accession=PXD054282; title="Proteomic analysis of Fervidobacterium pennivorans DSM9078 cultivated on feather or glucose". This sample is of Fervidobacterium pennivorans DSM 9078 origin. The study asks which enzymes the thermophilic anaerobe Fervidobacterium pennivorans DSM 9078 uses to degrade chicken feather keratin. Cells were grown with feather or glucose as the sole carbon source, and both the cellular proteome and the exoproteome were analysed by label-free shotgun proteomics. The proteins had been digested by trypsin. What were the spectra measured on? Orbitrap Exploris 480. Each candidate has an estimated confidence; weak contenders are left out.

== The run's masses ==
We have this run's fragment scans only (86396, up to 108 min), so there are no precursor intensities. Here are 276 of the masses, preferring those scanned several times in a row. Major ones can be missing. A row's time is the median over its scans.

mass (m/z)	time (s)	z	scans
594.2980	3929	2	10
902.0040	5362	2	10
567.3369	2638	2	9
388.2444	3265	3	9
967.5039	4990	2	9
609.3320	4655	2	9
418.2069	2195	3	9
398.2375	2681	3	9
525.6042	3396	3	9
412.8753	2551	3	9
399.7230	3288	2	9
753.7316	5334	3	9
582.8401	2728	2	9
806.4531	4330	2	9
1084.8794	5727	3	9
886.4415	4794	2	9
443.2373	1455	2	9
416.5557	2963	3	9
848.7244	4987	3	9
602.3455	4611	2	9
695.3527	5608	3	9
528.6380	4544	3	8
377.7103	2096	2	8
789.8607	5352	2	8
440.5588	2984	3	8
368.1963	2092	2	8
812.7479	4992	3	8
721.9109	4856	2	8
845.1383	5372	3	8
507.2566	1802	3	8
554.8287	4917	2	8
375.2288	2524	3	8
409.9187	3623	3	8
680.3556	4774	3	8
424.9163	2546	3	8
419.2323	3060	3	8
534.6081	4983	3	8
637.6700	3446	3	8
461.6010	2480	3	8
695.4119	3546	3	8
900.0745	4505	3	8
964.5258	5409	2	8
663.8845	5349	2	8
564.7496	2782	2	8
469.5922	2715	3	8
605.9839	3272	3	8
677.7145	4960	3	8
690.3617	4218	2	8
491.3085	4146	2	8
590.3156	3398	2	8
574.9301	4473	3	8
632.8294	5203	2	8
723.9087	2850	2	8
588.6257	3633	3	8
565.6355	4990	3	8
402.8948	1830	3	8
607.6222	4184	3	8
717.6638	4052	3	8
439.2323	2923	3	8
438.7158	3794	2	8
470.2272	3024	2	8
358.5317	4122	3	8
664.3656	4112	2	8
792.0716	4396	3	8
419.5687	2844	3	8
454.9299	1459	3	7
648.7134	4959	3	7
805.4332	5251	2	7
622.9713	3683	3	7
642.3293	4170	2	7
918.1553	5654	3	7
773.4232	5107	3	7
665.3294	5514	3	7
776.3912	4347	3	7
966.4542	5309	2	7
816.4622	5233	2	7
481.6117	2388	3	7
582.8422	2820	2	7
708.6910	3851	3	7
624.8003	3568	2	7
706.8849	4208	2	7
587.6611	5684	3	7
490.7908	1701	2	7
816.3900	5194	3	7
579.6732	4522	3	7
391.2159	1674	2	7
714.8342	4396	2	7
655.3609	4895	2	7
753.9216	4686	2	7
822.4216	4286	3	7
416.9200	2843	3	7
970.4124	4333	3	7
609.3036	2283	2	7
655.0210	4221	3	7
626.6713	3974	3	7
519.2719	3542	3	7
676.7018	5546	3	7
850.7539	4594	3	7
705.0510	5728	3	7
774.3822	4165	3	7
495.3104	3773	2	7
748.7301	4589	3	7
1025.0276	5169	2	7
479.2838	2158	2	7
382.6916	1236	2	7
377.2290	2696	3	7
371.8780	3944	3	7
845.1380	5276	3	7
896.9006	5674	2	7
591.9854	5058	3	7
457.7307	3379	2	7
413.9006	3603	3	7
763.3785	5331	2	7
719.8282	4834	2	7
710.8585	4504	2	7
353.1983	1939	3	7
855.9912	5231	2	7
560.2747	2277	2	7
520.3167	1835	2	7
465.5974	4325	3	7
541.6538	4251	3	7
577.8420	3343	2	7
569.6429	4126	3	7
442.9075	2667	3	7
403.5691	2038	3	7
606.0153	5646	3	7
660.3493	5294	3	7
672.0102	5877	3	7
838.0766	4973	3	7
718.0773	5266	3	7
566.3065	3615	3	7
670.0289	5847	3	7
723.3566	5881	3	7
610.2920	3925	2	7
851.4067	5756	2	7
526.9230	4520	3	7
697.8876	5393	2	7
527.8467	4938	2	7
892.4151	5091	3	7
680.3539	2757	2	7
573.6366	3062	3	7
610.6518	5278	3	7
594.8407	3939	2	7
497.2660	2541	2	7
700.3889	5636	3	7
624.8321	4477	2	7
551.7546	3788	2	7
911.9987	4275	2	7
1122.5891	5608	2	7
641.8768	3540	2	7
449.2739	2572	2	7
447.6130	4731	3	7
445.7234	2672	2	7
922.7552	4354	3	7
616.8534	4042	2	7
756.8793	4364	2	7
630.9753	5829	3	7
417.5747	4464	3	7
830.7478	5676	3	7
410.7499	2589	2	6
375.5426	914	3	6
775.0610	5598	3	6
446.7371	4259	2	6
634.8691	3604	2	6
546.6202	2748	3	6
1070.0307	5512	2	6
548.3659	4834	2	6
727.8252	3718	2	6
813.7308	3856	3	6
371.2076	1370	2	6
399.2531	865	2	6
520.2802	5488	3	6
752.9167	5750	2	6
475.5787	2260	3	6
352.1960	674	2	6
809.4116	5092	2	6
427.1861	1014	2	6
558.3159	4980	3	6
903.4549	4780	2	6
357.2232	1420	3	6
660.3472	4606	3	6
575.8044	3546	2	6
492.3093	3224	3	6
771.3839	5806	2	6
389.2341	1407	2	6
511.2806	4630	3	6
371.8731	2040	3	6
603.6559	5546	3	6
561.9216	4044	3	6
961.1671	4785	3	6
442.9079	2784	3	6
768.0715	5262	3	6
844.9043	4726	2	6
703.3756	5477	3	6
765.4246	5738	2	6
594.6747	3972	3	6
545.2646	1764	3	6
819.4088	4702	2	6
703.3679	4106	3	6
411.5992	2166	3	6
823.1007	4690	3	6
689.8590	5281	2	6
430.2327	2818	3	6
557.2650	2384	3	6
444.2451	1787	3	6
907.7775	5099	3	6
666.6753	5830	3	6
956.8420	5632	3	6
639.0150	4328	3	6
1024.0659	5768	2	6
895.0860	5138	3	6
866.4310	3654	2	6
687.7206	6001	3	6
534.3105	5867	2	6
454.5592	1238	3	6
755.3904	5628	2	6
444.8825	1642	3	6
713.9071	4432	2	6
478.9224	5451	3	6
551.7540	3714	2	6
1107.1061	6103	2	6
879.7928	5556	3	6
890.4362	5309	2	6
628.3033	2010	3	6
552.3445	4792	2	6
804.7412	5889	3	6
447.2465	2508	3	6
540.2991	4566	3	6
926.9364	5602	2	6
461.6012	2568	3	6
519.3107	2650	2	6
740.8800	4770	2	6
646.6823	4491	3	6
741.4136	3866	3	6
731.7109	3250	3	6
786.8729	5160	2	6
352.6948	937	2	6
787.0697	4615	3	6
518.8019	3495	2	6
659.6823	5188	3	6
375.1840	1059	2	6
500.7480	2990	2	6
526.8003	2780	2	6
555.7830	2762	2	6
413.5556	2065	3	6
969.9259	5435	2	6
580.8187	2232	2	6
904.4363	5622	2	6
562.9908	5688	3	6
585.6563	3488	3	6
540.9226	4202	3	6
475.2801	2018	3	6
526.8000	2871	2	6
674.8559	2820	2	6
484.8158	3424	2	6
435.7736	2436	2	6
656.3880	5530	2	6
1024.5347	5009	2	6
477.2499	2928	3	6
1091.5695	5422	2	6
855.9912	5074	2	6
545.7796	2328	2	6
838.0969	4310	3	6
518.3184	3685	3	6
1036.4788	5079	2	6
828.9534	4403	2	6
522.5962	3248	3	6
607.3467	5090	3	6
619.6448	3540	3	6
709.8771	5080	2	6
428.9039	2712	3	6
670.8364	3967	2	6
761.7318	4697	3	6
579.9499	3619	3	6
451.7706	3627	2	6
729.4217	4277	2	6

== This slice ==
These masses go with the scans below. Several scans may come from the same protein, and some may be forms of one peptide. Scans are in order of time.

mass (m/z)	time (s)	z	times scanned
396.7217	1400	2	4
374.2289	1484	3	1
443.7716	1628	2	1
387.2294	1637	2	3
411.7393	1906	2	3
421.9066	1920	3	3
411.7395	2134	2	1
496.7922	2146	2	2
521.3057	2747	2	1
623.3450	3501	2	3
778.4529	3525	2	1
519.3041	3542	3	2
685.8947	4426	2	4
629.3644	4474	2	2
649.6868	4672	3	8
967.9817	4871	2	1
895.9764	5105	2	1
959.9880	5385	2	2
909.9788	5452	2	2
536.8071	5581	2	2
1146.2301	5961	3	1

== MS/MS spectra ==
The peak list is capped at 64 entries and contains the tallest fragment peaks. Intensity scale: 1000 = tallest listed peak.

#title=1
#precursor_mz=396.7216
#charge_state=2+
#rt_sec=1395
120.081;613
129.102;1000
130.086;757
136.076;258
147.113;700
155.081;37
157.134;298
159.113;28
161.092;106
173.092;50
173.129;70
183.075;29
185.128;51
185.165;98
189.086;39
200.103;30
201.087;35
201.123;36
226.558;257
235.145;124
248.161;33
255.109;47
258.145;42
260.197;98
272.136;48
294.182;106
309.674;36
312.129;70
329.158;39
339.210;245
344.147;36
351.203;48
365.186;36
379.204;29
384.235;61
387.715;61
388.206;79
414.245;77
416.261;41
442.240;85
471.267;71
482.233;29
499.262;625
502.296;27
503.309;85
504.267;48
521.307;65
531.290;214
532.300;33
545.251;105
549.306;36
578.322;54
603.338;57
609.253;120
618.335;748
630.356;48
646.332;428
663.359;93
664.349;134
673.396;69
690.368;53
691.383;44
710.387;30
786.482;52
Best hit: DRGLGFK 99%
Explained peaks: 120.081 immonium F; 129.102 y1-H2O; 130.086 y1-NH3; 147.113 y1; 255.109 b2-NH3; 272.136 b2; 294.182 y2; 312.129 b3-NH3; 329.158 b3; 339.210 y6++; 351.203 y3; 384.235 RGLG internal; 387.715 precursor-H2O++; 388.206 precursor-NH3++; 414.245 a4; 442.240 b4; 471.267 a5; 482.233 b5-NH3; 499.262 b5; 521.307 y5; 618.335 a6; 646.332 b6

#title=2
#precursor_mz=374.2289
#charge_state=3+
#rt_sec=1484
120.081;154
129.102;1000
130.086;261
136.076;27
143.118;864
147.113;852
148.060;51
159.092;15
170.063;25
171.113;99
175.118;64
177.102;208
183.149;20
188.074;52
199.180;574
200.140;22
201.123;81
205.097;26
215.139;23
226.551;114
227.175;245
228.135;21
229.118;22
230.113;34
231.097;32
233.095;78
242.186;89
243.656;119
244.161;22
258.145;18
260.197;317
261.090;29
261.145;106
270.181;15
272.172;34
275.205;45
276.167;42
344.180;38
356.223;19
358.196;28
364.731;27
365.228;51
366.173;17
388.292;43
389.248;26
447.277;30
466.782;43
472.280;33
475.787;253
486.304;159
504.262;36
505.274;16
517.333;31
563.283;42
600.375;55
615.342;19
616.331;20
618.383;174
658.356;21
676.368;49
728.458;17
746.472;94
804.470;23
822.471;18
Best hit: GLGFKTELKK 99%
Explained peaks: 120.081 immonium F; 129.102 y1-H2O; 130.086 y1-NH3; 143.118 a2; 147.113 y1; 171.113 b2; 177.102 GF-CO internal; 200.140 a3; 205.097 GF internal; 228.135 b3; 231.097 TE internal; 242.186 LK internal; 275.205 y2; 344.180 TEL internal; 358.196 b7-H2O++; 365.228 y6-NH3++; 388.292 y3; 447.277 y7++; 466.782 y8-H2O++; 472.280 KTEL internal; 475.787 y8++; 517.333 y4; 600.375 y5-H2O; 618.383 y5; 746.472 y6

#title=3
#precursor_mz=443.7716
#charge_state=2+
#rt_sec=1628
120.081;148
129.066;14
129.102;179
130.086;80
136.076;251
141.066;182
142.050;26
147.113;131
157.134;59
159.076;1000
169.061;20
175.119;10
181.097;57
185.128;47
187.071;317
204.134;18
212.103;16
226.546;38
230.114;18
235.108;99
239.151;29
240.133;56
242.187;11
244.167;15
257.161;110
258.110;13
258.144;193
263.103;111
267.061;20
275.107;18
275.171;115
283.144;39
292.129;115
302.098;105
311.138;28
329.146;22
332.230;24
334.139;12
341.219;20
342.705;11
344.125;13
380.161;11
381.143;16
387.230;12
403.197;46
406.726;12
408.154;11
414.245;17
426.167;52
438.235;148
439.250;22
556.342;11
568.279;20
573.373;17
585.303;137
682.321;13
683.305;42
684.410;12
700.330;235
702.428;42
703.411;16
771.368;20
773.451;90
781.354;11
Best hit: IAEQLKGK 90%
Explained peaks: 129.102 y1-H2O; 130.086 y1-NH3; 147.113 y1; 157.134 a2; 185.128 b2; 204.134 y2; 332.230 y3; 342.705 y6-H2O++; 387.230 y7++; 556.342 y5-NH3; 573.373 y5; 684.410 y6-H2O; 773.451 y7

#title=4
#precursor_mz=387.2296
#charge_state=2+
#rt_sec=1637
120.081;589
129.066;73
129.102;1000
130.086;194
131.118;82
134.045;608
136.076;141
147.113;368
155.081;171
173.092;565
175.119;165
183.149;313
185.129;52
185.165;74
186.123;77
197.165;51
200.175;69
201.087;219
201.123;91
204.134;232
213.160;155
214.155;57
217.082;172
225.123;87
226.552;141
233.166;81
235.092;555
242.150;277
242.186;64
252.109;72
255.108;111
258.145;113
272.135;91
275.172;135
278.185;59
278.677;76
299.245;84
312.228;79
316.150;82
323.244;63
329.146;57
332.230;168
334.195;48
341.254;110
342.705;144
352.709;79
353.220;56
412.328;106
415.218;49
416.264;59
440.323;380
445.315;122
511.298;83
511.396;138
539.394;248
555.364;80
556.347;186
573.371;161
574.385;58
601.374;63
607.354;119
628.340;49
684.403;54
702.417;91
Against scan 3, the neutral mass is about 113.08 Da lighter. Recurring here: scan 3's y1, y2, y3 and y5.
Best hit: AEQLKGK 99%
Explained peaks: 129.102 y1-H2O; 130.086 y1-NH3; 147.113 y1; 173.092 a2; 186.123 y2-H2O; 201.087 b2; 204.134 y2; 278.677 y5-NH3++; 329.146 b3; 332.230 y3; 342.705 y6-H2O++; 445.315 y4; 556.347 y5-NH3; 573.371 y5; 684.403 y6-H2O; 702.417 y6

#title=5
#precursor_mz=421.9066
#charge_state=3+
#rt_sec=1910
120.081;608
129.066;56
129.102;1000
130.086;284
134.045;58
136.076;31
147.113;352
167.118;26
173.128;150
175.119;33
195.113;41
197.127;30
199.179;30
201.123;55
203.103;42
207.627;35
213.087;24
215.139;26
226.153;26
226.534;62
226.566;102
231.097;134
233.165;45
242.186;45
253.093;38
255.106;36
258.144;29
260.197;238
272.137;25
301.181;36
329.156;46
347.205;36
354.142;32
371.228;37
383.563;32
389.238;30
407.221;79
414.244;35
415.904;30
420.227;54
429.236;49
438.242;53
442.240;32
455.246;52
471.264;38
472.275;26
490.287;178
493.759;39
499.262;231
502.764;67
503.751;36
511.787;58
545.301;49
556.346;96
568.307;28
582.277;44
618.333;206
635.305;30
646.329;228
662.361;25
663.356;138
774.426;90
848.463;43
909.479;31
Relative to scan 1, the neutral mass is about 471.27 Da heavier. Recurring here: scan 1's b2, b3, b4, b5, b6 and y1.
Best hit: DRGLGFKTELK 99%
Explained peaks: 120.081 immonium F; 129.102 y1-H2O; 130.086 y1-NH3; 147.113 y1; 203.103 TE-CO internal; 213.087 TE-H2O internal; 231.097 TE internal; 242.186 y2-H2O; 255.106 b2-NH3; 260.197 y2; 272.137 b2; 301.181 y5-NH3++; 329.156 b3; 371.228 y3-H2O; 383.563 y10+++; 389.238 y3; 414.244 a4; 415.904 precursor-H2O+++; 429.236 b8-H2O++; 438.242 b8++; 442.240 b4; 471.264 a5; 472.275 y4-H2O; 490.287 y4; 493.759 b9-H2O++; 499.262 b5; 502.764 b9++; 618.333 a6; 646.329 b6; 774.426 b7

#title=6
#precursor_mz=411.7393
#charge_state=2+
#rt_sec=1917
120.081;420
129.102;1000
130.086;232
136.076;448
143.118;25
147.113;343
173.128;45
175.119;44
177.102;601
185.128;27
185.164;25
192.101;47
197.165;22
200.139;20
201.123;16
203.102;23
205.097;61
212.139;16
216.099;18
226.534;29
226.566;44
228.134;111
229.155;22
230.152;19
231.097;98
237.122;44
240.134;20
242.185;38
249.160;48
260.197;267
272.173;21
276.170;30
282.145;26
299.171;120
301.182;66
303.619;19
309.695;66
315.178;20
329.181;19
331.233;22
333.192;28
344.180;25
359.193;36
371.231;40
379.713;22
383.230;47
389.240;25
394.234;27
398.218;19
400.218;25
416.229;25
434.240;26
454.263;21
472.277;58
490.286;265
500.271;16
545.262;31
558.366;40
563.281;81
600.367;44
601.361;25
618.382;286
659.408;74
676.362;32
Against scan 5, this peptide measures about 441.23 Da lighter. Recurring here: scan 5's y1, y2, y3 and y4. Shifted by that mass, divided by the ion's charge: scan 5's b6 to 205.097 (b2 here), b7 to 333.192 (b3 here), b9++ to 282.145 (b5++ here).
Best hit: GFKTELK 99%
Explained peaks: 120.081 immonium F; 129.102 y1-H2O; 130.086 y1-NH3; 147.113 y1; 177.102 a2; 203.102 TE-CO internal; 205.097 b2; 212.139 KT-H2O internal; 230.152 KT internal; 231.097 TE internal; 242.185 y2-H2O; 260.197 y2; 276.170 FK internal; 282.145 b5++; 301.182 y5-NH3++; 309.695 y5++; 315.178 b3-H2O; 333.192 b3; 344.180 TEL internal; 359.193 KTE internal; 371.231 y3-H2O; 383.230 y6++; 389.240 y3; 416.229 b4-H2O; 434.240 b4; 472.277 y4-H2O; 490.286 y4; 563.281 b5; 600.367 y5-H2O; 601.361 y5-NH3; 618.382 y5; 676.362 b6

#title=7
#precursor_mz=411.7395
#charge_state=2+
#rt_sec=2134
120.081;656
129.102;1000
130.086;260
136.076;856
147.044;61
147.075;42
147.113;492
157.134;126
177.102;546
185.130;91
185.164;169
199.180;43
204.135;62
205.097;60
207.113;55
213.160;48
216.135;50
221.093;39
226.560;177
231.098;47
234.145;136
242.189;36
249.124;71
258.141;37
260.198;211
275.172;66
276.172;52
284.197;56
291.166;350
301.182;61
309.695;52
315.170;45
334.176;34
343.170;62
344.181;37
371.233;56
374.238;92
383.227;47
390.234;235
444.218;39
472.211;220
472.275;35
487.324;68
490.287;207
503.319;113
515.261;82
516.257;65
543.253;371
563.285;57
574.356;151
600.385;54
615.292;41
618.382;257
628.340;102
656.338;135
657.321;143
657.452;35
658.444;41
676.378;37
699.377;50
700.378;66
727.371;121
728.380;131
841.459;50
Same precursor as scan 6, but 4 min later. Recurring here: that scan's b2, b5, y1, y2, y4, y5, y5++ and y6++.
Best hit: GFKTELK 95%
Explained peaks: 120.081 immonium F; 129.102 y1-H2O; 130.086 y1-NH3; 147.113 y1; 177.102 a2; 205.097 b2; 260.198 y2; 301.182 y5-NH3++; 309.695 y5++; 344.181 TEL internal; 371.233 y3-H2O; 383.227 y6++; 472.275 y4-H2O; 490.287 y4; 563.285 b5; 618.382 y5

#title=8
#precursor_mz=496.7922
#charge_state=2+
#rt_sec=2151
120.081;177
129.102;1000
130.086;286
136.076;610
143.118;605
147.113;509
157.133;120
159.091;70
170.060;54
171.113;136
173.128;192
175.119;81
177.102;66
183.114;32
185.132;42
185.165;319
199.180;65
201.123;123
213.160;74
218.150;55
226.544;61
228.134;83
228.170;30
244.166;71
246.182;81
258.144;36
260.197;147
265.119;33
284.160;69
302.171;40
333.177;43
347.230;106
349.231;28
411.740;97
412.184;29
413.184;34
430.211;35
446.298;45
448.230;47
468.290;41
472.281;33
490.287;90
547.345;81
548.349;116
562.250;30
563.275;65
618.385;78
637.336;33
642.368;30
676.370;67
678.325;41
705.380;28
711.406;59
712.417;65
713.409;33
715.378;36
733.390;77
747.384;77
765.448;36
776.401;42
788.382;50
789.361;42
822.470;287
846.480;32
Compared with scan 2, this peptide measures about 128.10 Da lighter. Shared peaks include that scan's b2, b3 and y1. Shifted by that mass, divided by the ion's charge: that scan's y3 to 260.197 (y2 here), y5 to 490.287 (y4 here), y6 to 618.385 (y5 here), y8++ to 411.740 (y7++ here).
Best hit: GLGFKTELK 99%
Explained peaks: 120.081 immonium F; 129.102 y1-H2O; 130.086 y1-NH3; 143.118 a2; 147.113 y1; 171.113 b2; 228.134 b3; 260.197 y2; 411.740 y7++; 472.281 y4-H2O; 490.287 y4; 618.385 y5; 715.378 b7-H2O; 733.390 b7; 765.448 y6; 822.470 y7; 846.480 b8

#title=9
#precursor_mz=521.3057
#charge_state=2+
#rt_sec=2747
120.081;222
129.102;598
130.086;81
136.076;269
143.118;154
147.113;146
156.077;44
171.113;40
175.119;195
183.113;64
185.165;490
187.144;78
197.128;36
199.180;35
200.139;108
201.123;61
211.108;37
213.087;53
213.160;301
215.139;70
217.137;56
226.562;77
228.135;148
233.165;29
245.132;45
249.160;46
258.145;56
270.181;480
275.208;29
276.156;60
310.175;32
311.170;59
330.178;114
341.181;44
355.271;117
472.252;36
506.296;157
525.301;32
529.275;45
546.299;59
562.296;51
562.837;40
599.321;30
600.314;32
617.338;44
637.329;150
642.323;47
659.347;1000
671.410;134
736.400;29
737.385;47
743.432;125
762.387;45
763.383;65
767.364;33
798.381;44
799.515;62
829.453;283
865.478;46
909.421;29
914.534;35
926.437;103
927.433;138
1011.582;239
Best hit: LVGIPGTSAAR 99%
Explained peaks: 175.119 y1; 185.165 a2; 213.160 b2; 270.181 b3; 330.178 y7++; 562.296 y6; 642.323 y7-NH3; 659.347 y7; 829.453 y9

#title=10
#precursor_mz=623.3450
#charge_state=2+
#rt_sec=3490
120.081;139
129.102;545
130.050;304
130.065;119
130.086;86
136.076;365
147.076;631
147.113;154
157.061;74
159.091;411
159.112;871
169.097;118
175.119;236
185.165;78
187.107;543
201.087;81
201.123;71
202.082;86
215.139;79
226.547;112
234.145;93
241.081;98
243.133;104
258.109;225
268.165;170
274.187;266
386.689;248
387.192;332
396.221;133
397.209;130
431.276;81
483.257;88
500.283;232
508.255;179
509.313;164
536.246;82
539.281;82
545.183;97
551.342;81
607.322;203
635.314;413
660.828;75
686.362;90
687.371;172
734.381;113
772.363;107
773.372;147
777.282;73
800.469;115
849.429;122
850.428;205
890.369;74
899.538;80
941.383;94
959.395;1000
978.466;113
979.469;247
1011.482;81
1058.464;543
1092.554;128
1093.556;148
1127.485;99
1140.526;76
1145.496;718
Best hit: KYPGIQLVAEQ 60%
Explained peaks: 130.050 y1-NH3; 136.076 immonium Y; 147.076 y1; 258.109 y2-H2O; 687.371 b6; 800.469 b7; 899.538 b8

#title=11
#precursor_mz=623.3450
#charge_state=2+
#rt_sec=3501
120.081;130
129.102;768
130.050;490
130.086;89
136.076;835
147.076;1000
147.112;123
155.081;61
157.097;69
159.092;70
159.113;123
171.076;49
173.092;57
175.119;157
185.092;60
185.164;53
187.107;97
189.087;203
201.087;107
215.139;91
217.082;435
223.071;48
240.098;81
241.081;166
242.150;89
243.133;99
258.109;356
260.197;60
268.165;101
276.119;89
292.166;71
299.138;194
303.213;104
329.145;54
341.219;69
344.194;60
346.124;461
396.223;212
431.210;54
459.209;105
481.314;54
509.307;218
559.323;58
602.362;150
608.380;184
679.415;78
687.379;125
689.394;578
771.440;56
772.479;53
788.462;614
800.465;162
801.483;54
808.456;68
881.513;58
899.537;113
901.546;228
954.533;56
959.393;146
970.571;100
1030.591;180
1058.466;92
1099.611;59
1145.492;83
Best hit: KYPGIQLVAEQ 99%
Explained peaks: 130.050 y1-NH3; 136.076 immonium Y; 147.076 y1; 258.109 y2-H2O; 268.165 PGI internal; 276.119 y2; 292.166 b2; 329.145 y3-H2O; 341.219 QLV internal; 344.194 b6++; 396.223 PGIQ internal; 509.307 PGIQL internal; 559.323 b5; 608.380 PGIQLV internal; 687.379 b6; 800.465 b7; 899.537 b8; 954.533 y9; 970.571 b9; 1099.611 b10

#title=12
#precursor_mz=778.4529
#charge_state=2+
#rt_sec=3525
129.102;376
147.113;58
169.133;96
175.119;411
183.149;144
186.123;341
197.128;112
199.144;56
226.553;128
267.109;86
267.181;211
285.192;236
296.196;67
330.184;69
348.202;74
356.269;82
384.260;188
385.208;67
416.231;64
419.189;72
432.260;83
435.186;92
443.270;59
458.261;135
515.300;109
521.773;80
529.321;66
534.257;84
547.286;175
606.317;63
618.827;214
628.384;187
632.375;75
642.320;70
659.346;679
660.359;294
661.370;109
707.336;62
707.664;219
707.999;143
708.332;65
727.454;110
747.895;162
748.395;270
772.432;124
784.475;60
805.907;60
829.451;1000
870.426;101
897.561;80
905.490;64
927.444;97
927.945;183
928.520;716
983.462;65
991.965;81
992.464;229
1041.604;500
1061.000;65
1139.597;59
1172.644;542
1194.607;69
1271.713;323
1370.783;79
Against scan 9, this peptide measures about 514.29 Da heavier. Shared peaks include that scan's y1, y7 and y9. Shifted by that mass: that scan's b2 to 727.454 (b7 here), b3 to 784.475 (b8 here).
Best hit: GKVVMLVGIPGTSAAR 99%
Explained peaks: 175.119 y1; 186.123 b2; 199.144 VV internal; 267.181 b3-H2O; 285.192 b3; 330.184 VVM internal; 384.260 b4; 443.270 VVML internal; 515.300 b5; 628.384 b6; 642.320 y7-NH3; 659.346 y7; 727.454 b7; 772.432 y8; 784.475 b8; 829.451 y9; 897.561 b9; 928.520 y10; 1041.604 y11; 1172.644 y12; 1271.713 y13; 1370.783 y14

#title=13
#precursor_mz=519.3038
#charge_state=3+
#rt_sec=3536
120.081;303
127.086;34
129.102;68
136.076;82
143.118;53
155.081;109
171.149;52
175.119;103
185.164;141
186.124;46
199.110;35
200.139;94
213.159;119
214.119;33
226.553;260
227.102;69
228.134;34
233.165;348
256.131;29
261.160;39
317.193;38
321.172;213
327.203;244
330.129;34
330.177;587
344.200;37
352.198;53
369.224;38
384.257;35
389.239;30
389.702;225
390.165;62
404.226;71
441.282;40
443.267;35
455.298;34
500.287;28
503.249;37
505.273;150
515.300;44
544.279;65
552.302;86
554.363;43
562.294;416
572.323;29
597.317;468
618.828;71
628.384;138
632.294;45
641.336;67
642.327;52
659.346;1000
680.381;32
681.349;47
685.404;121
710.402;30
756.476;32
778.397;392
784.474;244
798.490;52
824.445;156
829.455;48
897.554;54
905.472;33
Same neutral mass as scan 12, in a different charge state and at about the same time. Shared peaks include that scan's b4, b5, b6, b8, b9, y1, y7 and y9.
Best hit: GKVVMLVGIPGTSAAR 99%
Explained peaks: 127.086 PG-CO internal; 155.081 PG internal; 175.119 y1; 186.124 b2; 256.131 PGT internal; 317.193 y3; 321.172 y7-H2O++; 330.177 y7++; 344.200 VML internal; 384.257 b4; 404.226 y4; 443.267 VVML internal; 505.273 y5; 515.300 b5; 544.279 y6-H2O; 562.294 y6; 628.384 b6; 641.336 y7-H2O; 642.327 y7-NH3; 659.346 y7; 756.476 a8; 784.474 b8; 829.455 y9; 897.554 b9
Looks chimeric with: IVNIPMPPR (2+), giving 213.159 b2; 327.203 b3; 369.224 y3; 597.317 y5; 710.402 y6; 824.445 y7

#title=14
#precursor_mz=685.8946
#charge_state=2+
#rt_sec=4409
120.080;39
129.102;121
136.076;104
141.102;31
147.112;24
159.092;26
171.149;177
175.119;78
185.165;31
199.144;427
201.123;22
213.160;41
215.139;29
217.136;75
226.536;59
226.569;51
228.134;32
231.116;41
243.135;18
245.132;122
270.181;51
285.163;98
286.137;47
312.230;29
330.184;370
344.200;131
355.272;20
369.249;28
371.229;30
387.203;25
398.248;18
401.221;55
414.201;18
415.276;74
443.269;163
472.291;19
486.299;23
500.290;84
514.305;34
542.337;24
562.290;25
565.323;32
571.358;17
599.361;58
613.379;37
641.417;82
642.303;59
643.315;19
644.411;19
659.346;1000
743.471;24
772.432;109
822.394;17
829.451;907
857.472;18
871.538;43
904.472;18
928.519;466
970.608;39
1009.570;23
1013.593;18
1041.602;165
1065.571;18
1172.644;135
Relative to scan 13, the neutral mass is about 185.11 Da lighter. Recurring here: scan 13's y1, y6, y7 and y9. Moved by the same mass: scan 13's b4 to 199.144 (b2 here), b5 to 330.184 (b3 here), b6 to 443.269 (b4 here), b8 to 599.361 (b6 here).
Best hit: VVMLVGIPGTSAAR 99%
Explained peaks: 171.149 a2; 175.119 y1; 185.165 LV-CO internal; 199.144 b2; 213.160 LV internal; 217.136 ML-CO internal; 231.116 VM internal; 245.132 ML internal; 270.181 LVG internal; 330.184 b3; 344.200 VML internal; 401.221 MLVG internal; 414.201 PGTSA internal; 415.276 a4; 443.269 b4; 542.337 b5; 562.290 y6; 571.358 a6; 599.361 b6; 659.346 y7; 772.432 y8; 829.451 y9; 928.519 y10; 1041.602 y11; 1172.644 y12

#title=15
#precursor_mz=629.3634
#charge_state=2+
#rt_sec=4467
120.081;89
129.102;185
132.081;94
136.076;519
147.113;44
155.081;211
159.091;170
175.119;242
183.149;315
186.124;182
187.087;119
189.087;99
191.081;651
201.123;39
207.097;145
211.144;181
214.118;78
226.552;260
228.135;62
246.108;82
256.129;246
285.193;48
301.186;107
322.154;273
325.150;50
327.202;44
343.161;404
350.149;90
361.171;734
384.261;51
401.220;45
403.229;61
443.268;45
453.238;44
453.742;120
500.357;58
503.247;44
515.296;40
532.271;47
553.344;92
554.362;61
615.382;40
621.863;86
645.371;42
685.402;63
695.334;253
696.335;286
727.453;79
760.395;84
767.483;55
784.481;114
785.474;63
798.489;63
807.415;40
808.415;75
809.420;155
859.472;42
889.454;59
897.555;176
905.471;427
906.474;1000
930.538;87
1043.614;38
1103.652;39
Relative to scan 13, this peptide measures about 298.18 Da lighter. The peaks in common include scan 13's b2, b4, b5, b8 and b9. Shifted by that mass: that scan's y5 to 207.097 (y2 here), y7 to 361.171 (y4 here).
Best hit: GKVVMLVGIPGTS 99%
Explained peaks: 186.124 b2; 189.087 y2-H2O; 207.097 y2; 246.108 y3-H2O; 256.129 PGT internal; 285.193 b3; 343.161 y4-H2O; 361.171 y4; 384.261 b4; 401.220 MLVG internal; 443.268 VVML internal; 515.296 b5; 727.453 b7; 784.481 b8; 897.555 b9

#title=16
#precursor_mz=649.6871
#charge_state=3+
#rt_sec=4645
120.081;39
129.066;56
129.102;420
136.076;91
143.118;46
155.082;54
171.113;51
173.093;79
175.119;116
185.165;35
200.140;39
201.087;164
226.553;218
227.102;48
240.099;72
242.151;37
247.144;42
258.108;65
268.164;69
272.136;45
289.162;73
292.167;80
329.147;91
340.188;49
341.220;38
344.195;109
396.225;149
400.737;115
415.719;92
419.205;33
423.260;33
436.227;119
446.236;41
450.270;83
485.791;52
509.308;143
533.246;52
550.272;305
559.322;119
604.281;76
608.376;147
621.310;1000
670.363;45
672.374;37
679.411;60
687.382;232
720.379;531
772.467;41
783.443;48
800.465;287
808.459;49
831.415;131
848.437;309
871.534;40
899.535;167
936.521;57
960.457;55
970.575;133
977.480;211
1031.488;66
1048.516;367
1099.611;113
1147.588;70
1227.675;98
Relative to scan 11, the neutral mass is about 701.36 Da heavier. Shared peaks include that scan's b2, b5, b6, b6++, b7, b8, b9 and b10. Shifted by that mass: that scan's y1 to 848.437 (y7 here), y2 to 977.480 (y8 here).
Best hit: KYPGIQLVAEQVANFNR 99%
Explained peaks: 120.081 immonium F; 136.076 immonium Y; 143.118 GI-CO internal; 155.082 PG internal; 171.113 GI internal; 173.093 AE-CO internal; 175.119 y1; 201.087 AE internal; 240.099 EQ-H2O internal; 242.151 IQ internal; 258.108 EQ internal; 268.164 PGI internal; 272.136 y2-NH3; 289.162 y2; 292.167 b2; 329.147 AEQ internal; 341.220 QLV internal; 344.195 b6++; 396.225 PGIQ internal; 400.737 b7++; 419.205 y3-NH3; 436.227 y3; 446.236 b4; 450.270 b8++; 485.791 b9++; 509.308 PGIQL internal; 533.246 y4-NH3; 550.272 y4; 559.322 b5; 604.281 y5-NH3; 608.376 PGIQLV internal; 621.310 y5; 670.363 b6-NH3; 687.382 b6; 720.379 y6; 772.467 a7; 783.443 b7-NH3; 800.465 b7; 831.415 y7-NH3; 848.437 y7; 871.534 a8; 899.535 b8; 960.457 y8-NH3; 970.575 b9; 977.480 y8; 1031.488 y9-NH3; 1048.516 y9; 1099.611 b10; 1147.588 y10; 1227.675 b11

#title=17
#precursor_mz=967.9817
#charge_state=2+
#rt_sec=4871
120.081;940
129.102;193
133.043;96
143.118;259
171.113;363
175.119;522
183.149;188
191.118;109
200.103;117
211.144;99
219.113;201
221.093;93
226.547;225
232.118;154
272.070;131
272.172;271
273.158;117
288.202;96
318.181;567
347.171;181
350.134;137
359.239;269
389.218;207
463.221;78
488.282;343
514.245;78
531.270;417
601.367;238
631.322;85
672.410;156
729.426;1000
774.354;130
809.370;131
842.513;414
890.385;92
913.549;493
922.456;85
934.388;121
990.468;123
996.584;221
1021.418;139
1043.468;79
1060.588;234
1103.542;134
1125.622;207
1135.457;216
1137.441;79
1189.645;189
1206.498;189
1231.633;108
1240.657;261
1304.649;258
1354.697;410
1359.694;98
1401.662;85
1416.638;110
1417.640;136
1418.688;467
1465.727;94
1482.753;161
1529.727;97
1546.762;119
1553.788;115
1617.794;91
Best hit: AVFAQNDEM[+15.9949]ALGAIEAIR 99%
Explained peaks: 120.081 immonium F; 143.118 a2; 171.113 b2; 175.119 y1; 191.118 FA-CO internal; 200.103 AQ internal; 219.113 FA internal; 288.202 y2; 318.181 b3; 347.171 FAQ internal; 359.239 y3; 389.218 b4; 488.282 y4; 601.367 y5; 631.322 b6; 672.410 y6; 729.426 y7; 842.513 y8; 913.549 y9; 996.584 y10-CH4SO; 1060.588 y10; 1125.622 y11-CH4SO; 1240.657 y12-CH4SO; 1304.649 y12; 1354.697 y13-CH4SO; 1401.662 y13-NH3; 1418.688 y13; 1482.753 y14-CH4SO; 1529.727 y14-NH3; 1546.762 y14; 1553.788 y15-CH4SO; 1617.794 y15

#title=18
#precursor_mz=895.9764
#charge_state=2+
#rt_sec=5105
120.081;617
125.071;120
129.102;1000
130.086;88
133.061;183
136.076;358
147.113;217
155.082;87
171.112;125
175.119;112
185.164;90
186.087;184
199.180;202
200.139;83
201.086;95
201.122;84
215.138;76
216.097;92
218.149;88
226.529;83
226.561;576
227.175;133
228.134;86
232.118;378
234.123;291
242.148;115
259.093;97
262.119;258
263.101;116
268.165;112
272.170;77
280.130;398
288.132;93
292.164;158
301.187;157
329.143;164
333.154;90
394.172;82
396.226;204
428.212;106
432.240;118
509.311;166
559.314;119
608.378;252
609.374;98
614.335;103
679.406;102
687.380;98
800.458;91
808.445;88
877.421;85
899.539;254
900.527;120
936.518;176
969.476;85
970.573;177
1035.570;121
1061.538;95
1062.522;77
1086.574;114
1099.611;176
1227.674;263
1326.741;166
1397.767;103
Against scan 16, this peptide measures about 156.10 Da lighter. Recurring here: scan 16's b2, b5, b6, b7, b8, b9, b10 and b11. Shifted by that mass: scan 16's y2 to 133.061 (y1 here), y3 to 280.130 (y2 here), y4 to 394.172 (y3 here).
Best hit: KYPGIQLVAEQVANFN 99%
Explained peaks: 120.081 immonium F; 133.061 y1; 136.076 immonium Y; 262.119 y2-H2O; 263.101 y2-NH3; 268.165 PGI internal; 280.130 y2; 292.164 b2; 329.143 AEQ internal; 333.154 ANF internal; 394.172 y3; 396.226 PGIQ internal; 428.212 VAEQ internal; 509.311 PGIQL internal; 559.314 b5; 608.378 PGIQLV internal; 614.335 b11++; 687.380 b6; 800.458 b7; 899.539 b8; 970.573 b9; 1086.574 y10-H2O; 1099.611 b10; 1227.674 b11; 1326.741 b12; 1397.767 b13

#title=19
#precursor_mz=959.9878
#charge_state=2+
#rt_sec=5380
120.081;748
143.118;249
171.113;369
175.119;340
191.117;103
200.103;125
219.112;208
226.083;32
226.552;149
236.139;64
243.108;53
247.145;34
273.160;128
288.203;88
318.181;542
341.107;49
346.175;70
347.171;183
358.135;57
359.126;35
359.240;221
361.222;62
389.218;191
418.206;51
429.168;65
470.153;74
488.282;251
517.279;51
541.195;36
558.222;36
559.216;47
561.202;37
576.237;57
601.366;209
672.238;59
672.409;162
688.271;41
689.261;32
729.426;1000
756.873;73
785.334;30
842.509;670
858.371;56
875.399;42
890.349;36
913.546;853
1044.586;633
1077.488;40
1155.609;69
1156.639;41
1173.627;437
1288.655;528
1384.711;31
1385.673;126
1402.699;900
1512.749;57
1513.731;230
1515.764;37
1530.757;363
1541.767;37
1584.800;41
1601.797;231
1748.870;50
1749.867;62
Compared with scan 17, the neutral mass is about 15.99 Da lighter. The peaks in common include scan 17's y2, y3, y4, y5, y6, y7, y8 and y9. Shifted by that mass: scan 17's y10 to 1044.586, y12 to 1288.655, y13 to 1402.699, y14 to 1530.757, y15 to 1601.797.
Best hit: AVFAQNDEMALGAIEAIR 99%
Explained peaks: 120.081 immonium F; 143.118 a2; 171.113 b2; 175.119 y1; 191.117 FA-CO internal; 200.103 AQ internal; 219.112 FA internal; 243.108 QN internal; 247.145 VF internal; 288.203 y2; 318.181 b3; 347.171 FAQ internal; 358.135 QND internal; 359.240 y3; 361.222 a4; 389.218 b4; 488.282 y4; 517.279 b5; 601.366 y5; 672.409 y6; 729.426 y7; 756.873 y14-H2O++; 842.509 y8; 913.546 y9; 1044.586 y10; 1155.609 y11-H2O; 1173.627 y11; 1288.655 y12; 1385.673 y13-NH3; 1402.699 y13; 1512.749 y14-H2O; 1513.731 y14-NH3; 1530.757 y14; 1601.797 y15; 1748.870 y16; 1749.867 y16 isotope

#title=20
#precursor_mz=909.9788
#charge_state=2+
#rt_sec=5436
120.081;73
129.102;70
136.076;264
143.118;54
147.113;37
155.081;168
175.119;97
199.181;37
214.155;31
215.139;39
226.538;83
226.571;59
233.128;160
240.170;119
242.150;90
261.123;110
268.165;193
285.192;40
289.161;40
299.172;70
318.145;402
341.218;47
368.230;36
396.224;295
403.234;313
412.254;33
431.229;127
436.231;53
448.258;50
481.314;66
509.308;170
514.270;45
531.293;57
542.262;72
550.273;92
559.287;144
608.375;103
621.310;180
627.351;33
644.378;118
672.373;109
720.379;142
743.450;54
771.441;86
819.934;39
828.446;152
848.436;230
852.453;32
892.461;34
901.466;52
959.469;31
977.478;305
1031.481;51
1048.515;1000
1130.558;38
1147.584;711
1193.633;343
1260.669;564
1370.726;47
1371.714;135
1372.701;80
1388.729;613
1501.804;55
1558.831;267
Against scan 16, the neutral mass is about 128.10 Da lighter. The peaks in common include scan 16's y3, y4, y5, y6, y7, y8, y9 and y10. Moved by the same mass: scan 16's b4 to 318.145 (b3 here), b5 to 431.229 (b4 here), b6 to 559.287 (b5 here), b7 to 672.373 (b6 here), b8 to 771.441 (b7 here).
Best hit: YPGIQLVAEQVANFNR 99%
Explained peaks: 120.081 immonium F; 136.076 immonium Y; 155.081 PG internal; 175.119 y1; 214.155 IQ-CO internal; 233.128 a2; 242.150 IQ internal; 261.123 b2; 268.165 PGI internal; 289.161 y2; 299.172 GIQ internal; 318.145 b3; 341.218 QLV internal; 396.224 PGIQ internal; 403.234 a4; 412.254 GIQL internal; 431.229 b4; 436.231 y3; 509.308 PGIQL internal; 531.293 a5; 542.262 b5-NH3; 550.273 y4; 559.287 b5; 608.375 PGIQLV internal; 621.310 y5; 644.378 a6; 672.373 b6; 720.379 y6; 743.450 a7; 771.441 b7; 819.934 y15-NH3++; 828.446 y15++; 848.436 y7; 901.466 precursor-NH3++; 959.469 y8-H2O; 977.478 y8; 1031.481 y9-NH3; 1048.515 y9; 1130.558 y10-NH3; 1147.584 y10; 1260.669 y11; 1370.726 y12-H2O; 1388.729 y12; 1501.804 y13; 1558.831 y14

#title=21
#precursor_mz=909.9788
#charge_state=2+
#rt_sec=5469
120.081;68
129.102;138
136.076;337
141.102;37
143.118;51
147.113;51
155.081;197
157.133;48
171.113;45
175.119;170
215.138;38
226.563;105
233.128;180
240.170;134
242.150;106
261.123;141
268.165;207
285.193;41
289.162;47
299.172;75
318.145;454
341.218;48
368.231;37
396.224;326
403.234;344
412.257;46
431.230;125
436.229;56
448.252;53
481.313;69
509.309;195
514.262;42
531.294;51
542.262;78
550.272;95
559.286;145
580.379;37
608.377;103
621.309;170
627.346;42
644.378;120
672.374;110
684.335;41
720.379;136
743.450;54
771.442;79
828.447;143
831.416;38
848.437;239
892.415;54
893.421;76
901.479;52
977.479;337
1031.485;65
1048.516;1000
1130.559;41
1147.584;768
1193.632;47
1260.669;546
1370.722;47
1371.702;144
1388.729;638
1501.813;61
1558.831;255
The same precursor as scan 20. Shared peaks include scan 20's y8, y9, y10, y11, y12, y13, y14 and y15++.
Best hit: YPGIQLVAEQVANFNR 99%
Explained peaks: 120.081 immonium F; 136.076 immonium Y; 143.118 GI-CO internal; 155.081 PG internal; 171.113 GI internal; 175.119 y1; 233.128 a2; 242.150 IQ internal; 261.123 b2; 268.165 PGI internal; 289.162 y2; 299.172 GIQ internal; 318.145 b3; 341.218 QLV internal; 396.224 PGIQ internal; 403.234 a4; 412.257 GIQL internal; 431.230 b4; 436.229 y3; 509.309 PGIQL internal; 531.294 a5; 542.262 b5-NH3; 550.272 y4; 559.286 b5; 608.377 PGIQLV internal; 621.309 y5; 644.378 a6; 672.374 b6; 720.379 y6; 771.442 b7; 828.447 y15++; 831.416 y7-NH3; 848.437 y7; 977.479 y8; 1031.485 y9-NH3; 1048.516 y9; 1130.559 y10-NH3; 1147.584 y10; 1260.669 y11; 1370.722 y12-H2O; 1371.702 y12-NH3; 1388.729 y12; 1501.813 y13; 1558.831 y14

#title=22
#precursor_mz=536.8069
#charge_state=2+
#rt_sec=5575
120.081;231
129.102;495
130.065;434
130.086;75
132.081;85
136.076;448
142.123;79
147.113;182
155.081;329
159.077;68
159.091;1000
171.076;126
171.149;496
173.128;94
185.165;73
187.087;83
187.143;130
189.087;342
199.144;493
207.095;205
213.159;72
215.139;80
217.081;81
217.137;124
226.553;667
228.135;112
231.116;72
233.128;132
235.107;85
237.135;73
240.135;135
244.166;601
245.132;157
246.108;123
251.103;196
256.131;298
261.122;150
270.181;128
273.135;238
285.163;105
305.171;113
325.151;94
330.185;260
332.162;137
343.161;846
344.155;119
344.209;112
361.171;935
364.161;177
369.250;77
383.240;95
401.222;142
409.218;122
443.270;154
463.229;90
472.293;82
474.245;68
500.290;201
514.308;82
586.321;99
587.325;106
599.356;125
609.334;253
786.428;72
Against scan 15, this peptide measures about 185.11 Da lighter. Recurring here: that scan's y2 and y4. Shifted by that mass: that scan's b4 to 199.144 (b2 here), b5 to 330.185 (b3 here), b8 to 599.356 (b6 here).
Best hit: VVMLVGIPGTS 99%
Explained peaks: 171.149 a2; 189.087 y2-H2O; 199.144 b2; 207.095 y2; 246.108 y3-H2O; 256.131 PGT internal; 270.181 LVG internal; 330.185 b3; 343.161 y4-H2O; 361.171 y4; 401.222 MLVG internal; 443.270 b4; 599.356 b6

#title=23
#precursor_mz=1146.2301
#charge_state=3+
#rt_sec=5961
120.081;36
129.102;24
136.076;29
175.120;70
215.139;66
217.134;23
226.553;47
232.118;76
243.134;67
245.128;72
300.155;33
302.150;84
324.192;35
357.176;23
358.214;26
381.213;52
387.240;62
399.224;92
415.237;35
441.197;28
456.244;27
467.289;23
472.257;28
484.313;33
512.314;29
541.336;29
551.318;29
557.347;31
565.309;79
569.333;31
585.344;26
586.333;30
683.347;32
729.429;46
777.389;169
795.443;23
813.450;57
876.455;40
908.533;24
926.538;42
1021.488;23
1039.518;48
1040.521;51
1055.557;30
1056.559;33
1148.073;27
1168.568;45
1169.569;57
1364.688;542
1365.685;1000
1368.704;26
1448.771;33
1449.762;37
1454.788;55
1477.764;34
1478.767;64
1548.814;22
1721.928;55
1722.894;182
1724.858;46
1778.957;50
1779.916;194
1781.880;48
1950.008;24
Best hit: VMENILQAYPDIDAVFAQNDEM[+15.9949]ALGAIEAIR 55%; or VM[+15.9949]ENILQAYPDIDAVFAQNDEMALGAIEAIR 5%
The fragments leave the site open.
Explained peaks (top candidate): 120.081 immonium F; 136.076 immonium Y; 175.120 y1; 683.347 b6-NH3; 729.429 y7

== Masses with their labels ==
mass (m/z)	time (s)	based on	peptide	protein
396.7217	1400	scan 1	DRGLGFK	Monosaccharide ABC transporter substrate-binding protein, CUT2 family (H9U9W4)
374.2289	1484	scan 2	GLGFKTELKK	Monosaccharide ABC transporter substrate-binding protein, CUT2 family (H9U9W4)
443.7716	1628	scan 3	IAEQLKGK	Monosaccharide ABC transporter substrate-binding protein, CUT2 family (H9U9W4)
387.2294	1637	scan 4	AEQLKGK	Monosaccharide ABC transporter substrate-binding protein, CUT2 family (H9U9W4)
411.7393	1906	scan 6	GFKTELK	Monosaccharide ABC transporter substrate-binding protein, CUT2 family (H9U9W4)
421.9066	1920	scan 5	DRGLGFKTELK	Monosaccharide ABC transporter substrate-binding protein, CUT2 family (H9U9W4)
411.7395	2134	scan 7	GFKTELK	Monosaccharide ABC transporter substrate-binding protein, CUT2 family (H9U9W4)
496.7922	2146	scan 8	GLGFKTELK	Monosaccharide ABC transporter substrate-binding protein, CUT2 family (H9U9W4)
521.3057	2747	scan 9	LVGIPGTSAAR	Monosaccharide ABC transporter substrate-binding protein, CUT2 family (H9U9W4)
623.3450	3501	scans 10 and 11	KYPGIQLVAEQ	Monosaccharide ABC transporter substrate-binding protein, CUT2 family (H9U9W4)
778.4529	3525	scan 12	GKVVMLVGIPGTSAAR	Monosaccharide ABC transporter substrate-binding protein, CUT2 family (H9U9W4)
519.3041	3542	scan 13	GKVVMLVGIPGTSAAR	Monosaccharide ABC transporter substrate-binding protein, CUT2 family (H9U9W4)
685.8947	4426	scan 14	VVMLVGIPGTSAAR	Monosaccharide ABC transporter substrate-binding protein, CUT2 family (H9U9W4)
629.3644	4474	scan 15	GKVVMLVGIPGTS	Monosaccharide ABC transporter substrate-binding protein, CUT2 family (H9U9W4)
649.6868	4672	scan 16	KYPGIQLVAEQVANFNR	Monosaccharide ABC transporter substrate-binding protein, CUT2 family (H9U9W4)
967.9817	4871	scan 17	AVFAQNDEM[+15.9949]ALGAIEAIR	Monosaccharide ABC transporter substrate-binding protein, CUT2 family (H9U9W4)
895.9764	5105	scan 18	KYPGIQLVAEQVANFN	Monosaccharide ABC transporter substrate-binding protein, CUT2 family (H9U9W4)
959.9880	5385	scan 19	AVFAQNDEMALGAIEAIR	Monosaccharide ABC transporter substrate-binding protein, CUT2 family (H9U9W4)
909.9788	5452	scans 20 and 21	YPGIQLVAEQVANFNR	Monosaccharide ABC transporter substrate-binding protein, CUT2 family (H9U9W4)
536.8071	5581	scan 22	VVMLVGIPGTS	Monosaccharide ABC transporter substrate-binding protein, CUT2 family (H9U9W4)
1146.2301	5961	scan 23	VMENILQAYPDIDAVFAQNDEM[+15.9949]ALGAIEAIR (uncertain)	Monosaccharide ABC transporter substrate-binding protein, CUT2 family (H9U9W4), if the peptide is right

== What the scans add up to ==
- Scans 1, 2, 3, 4, 5, 6, 7, 8, 9, 11, 12, 13, 14, 15, 16, 17, 18, 19, 20, 21 and 22: 17 peptides of Monosaccharide ABC transporter substrate-binding protein, CUT2 family (Ferpe_0154, H9U9W4). These scans cover residues 134-185 and 204-221 of its 290 residues. Scans 10 and 23 may belong here too.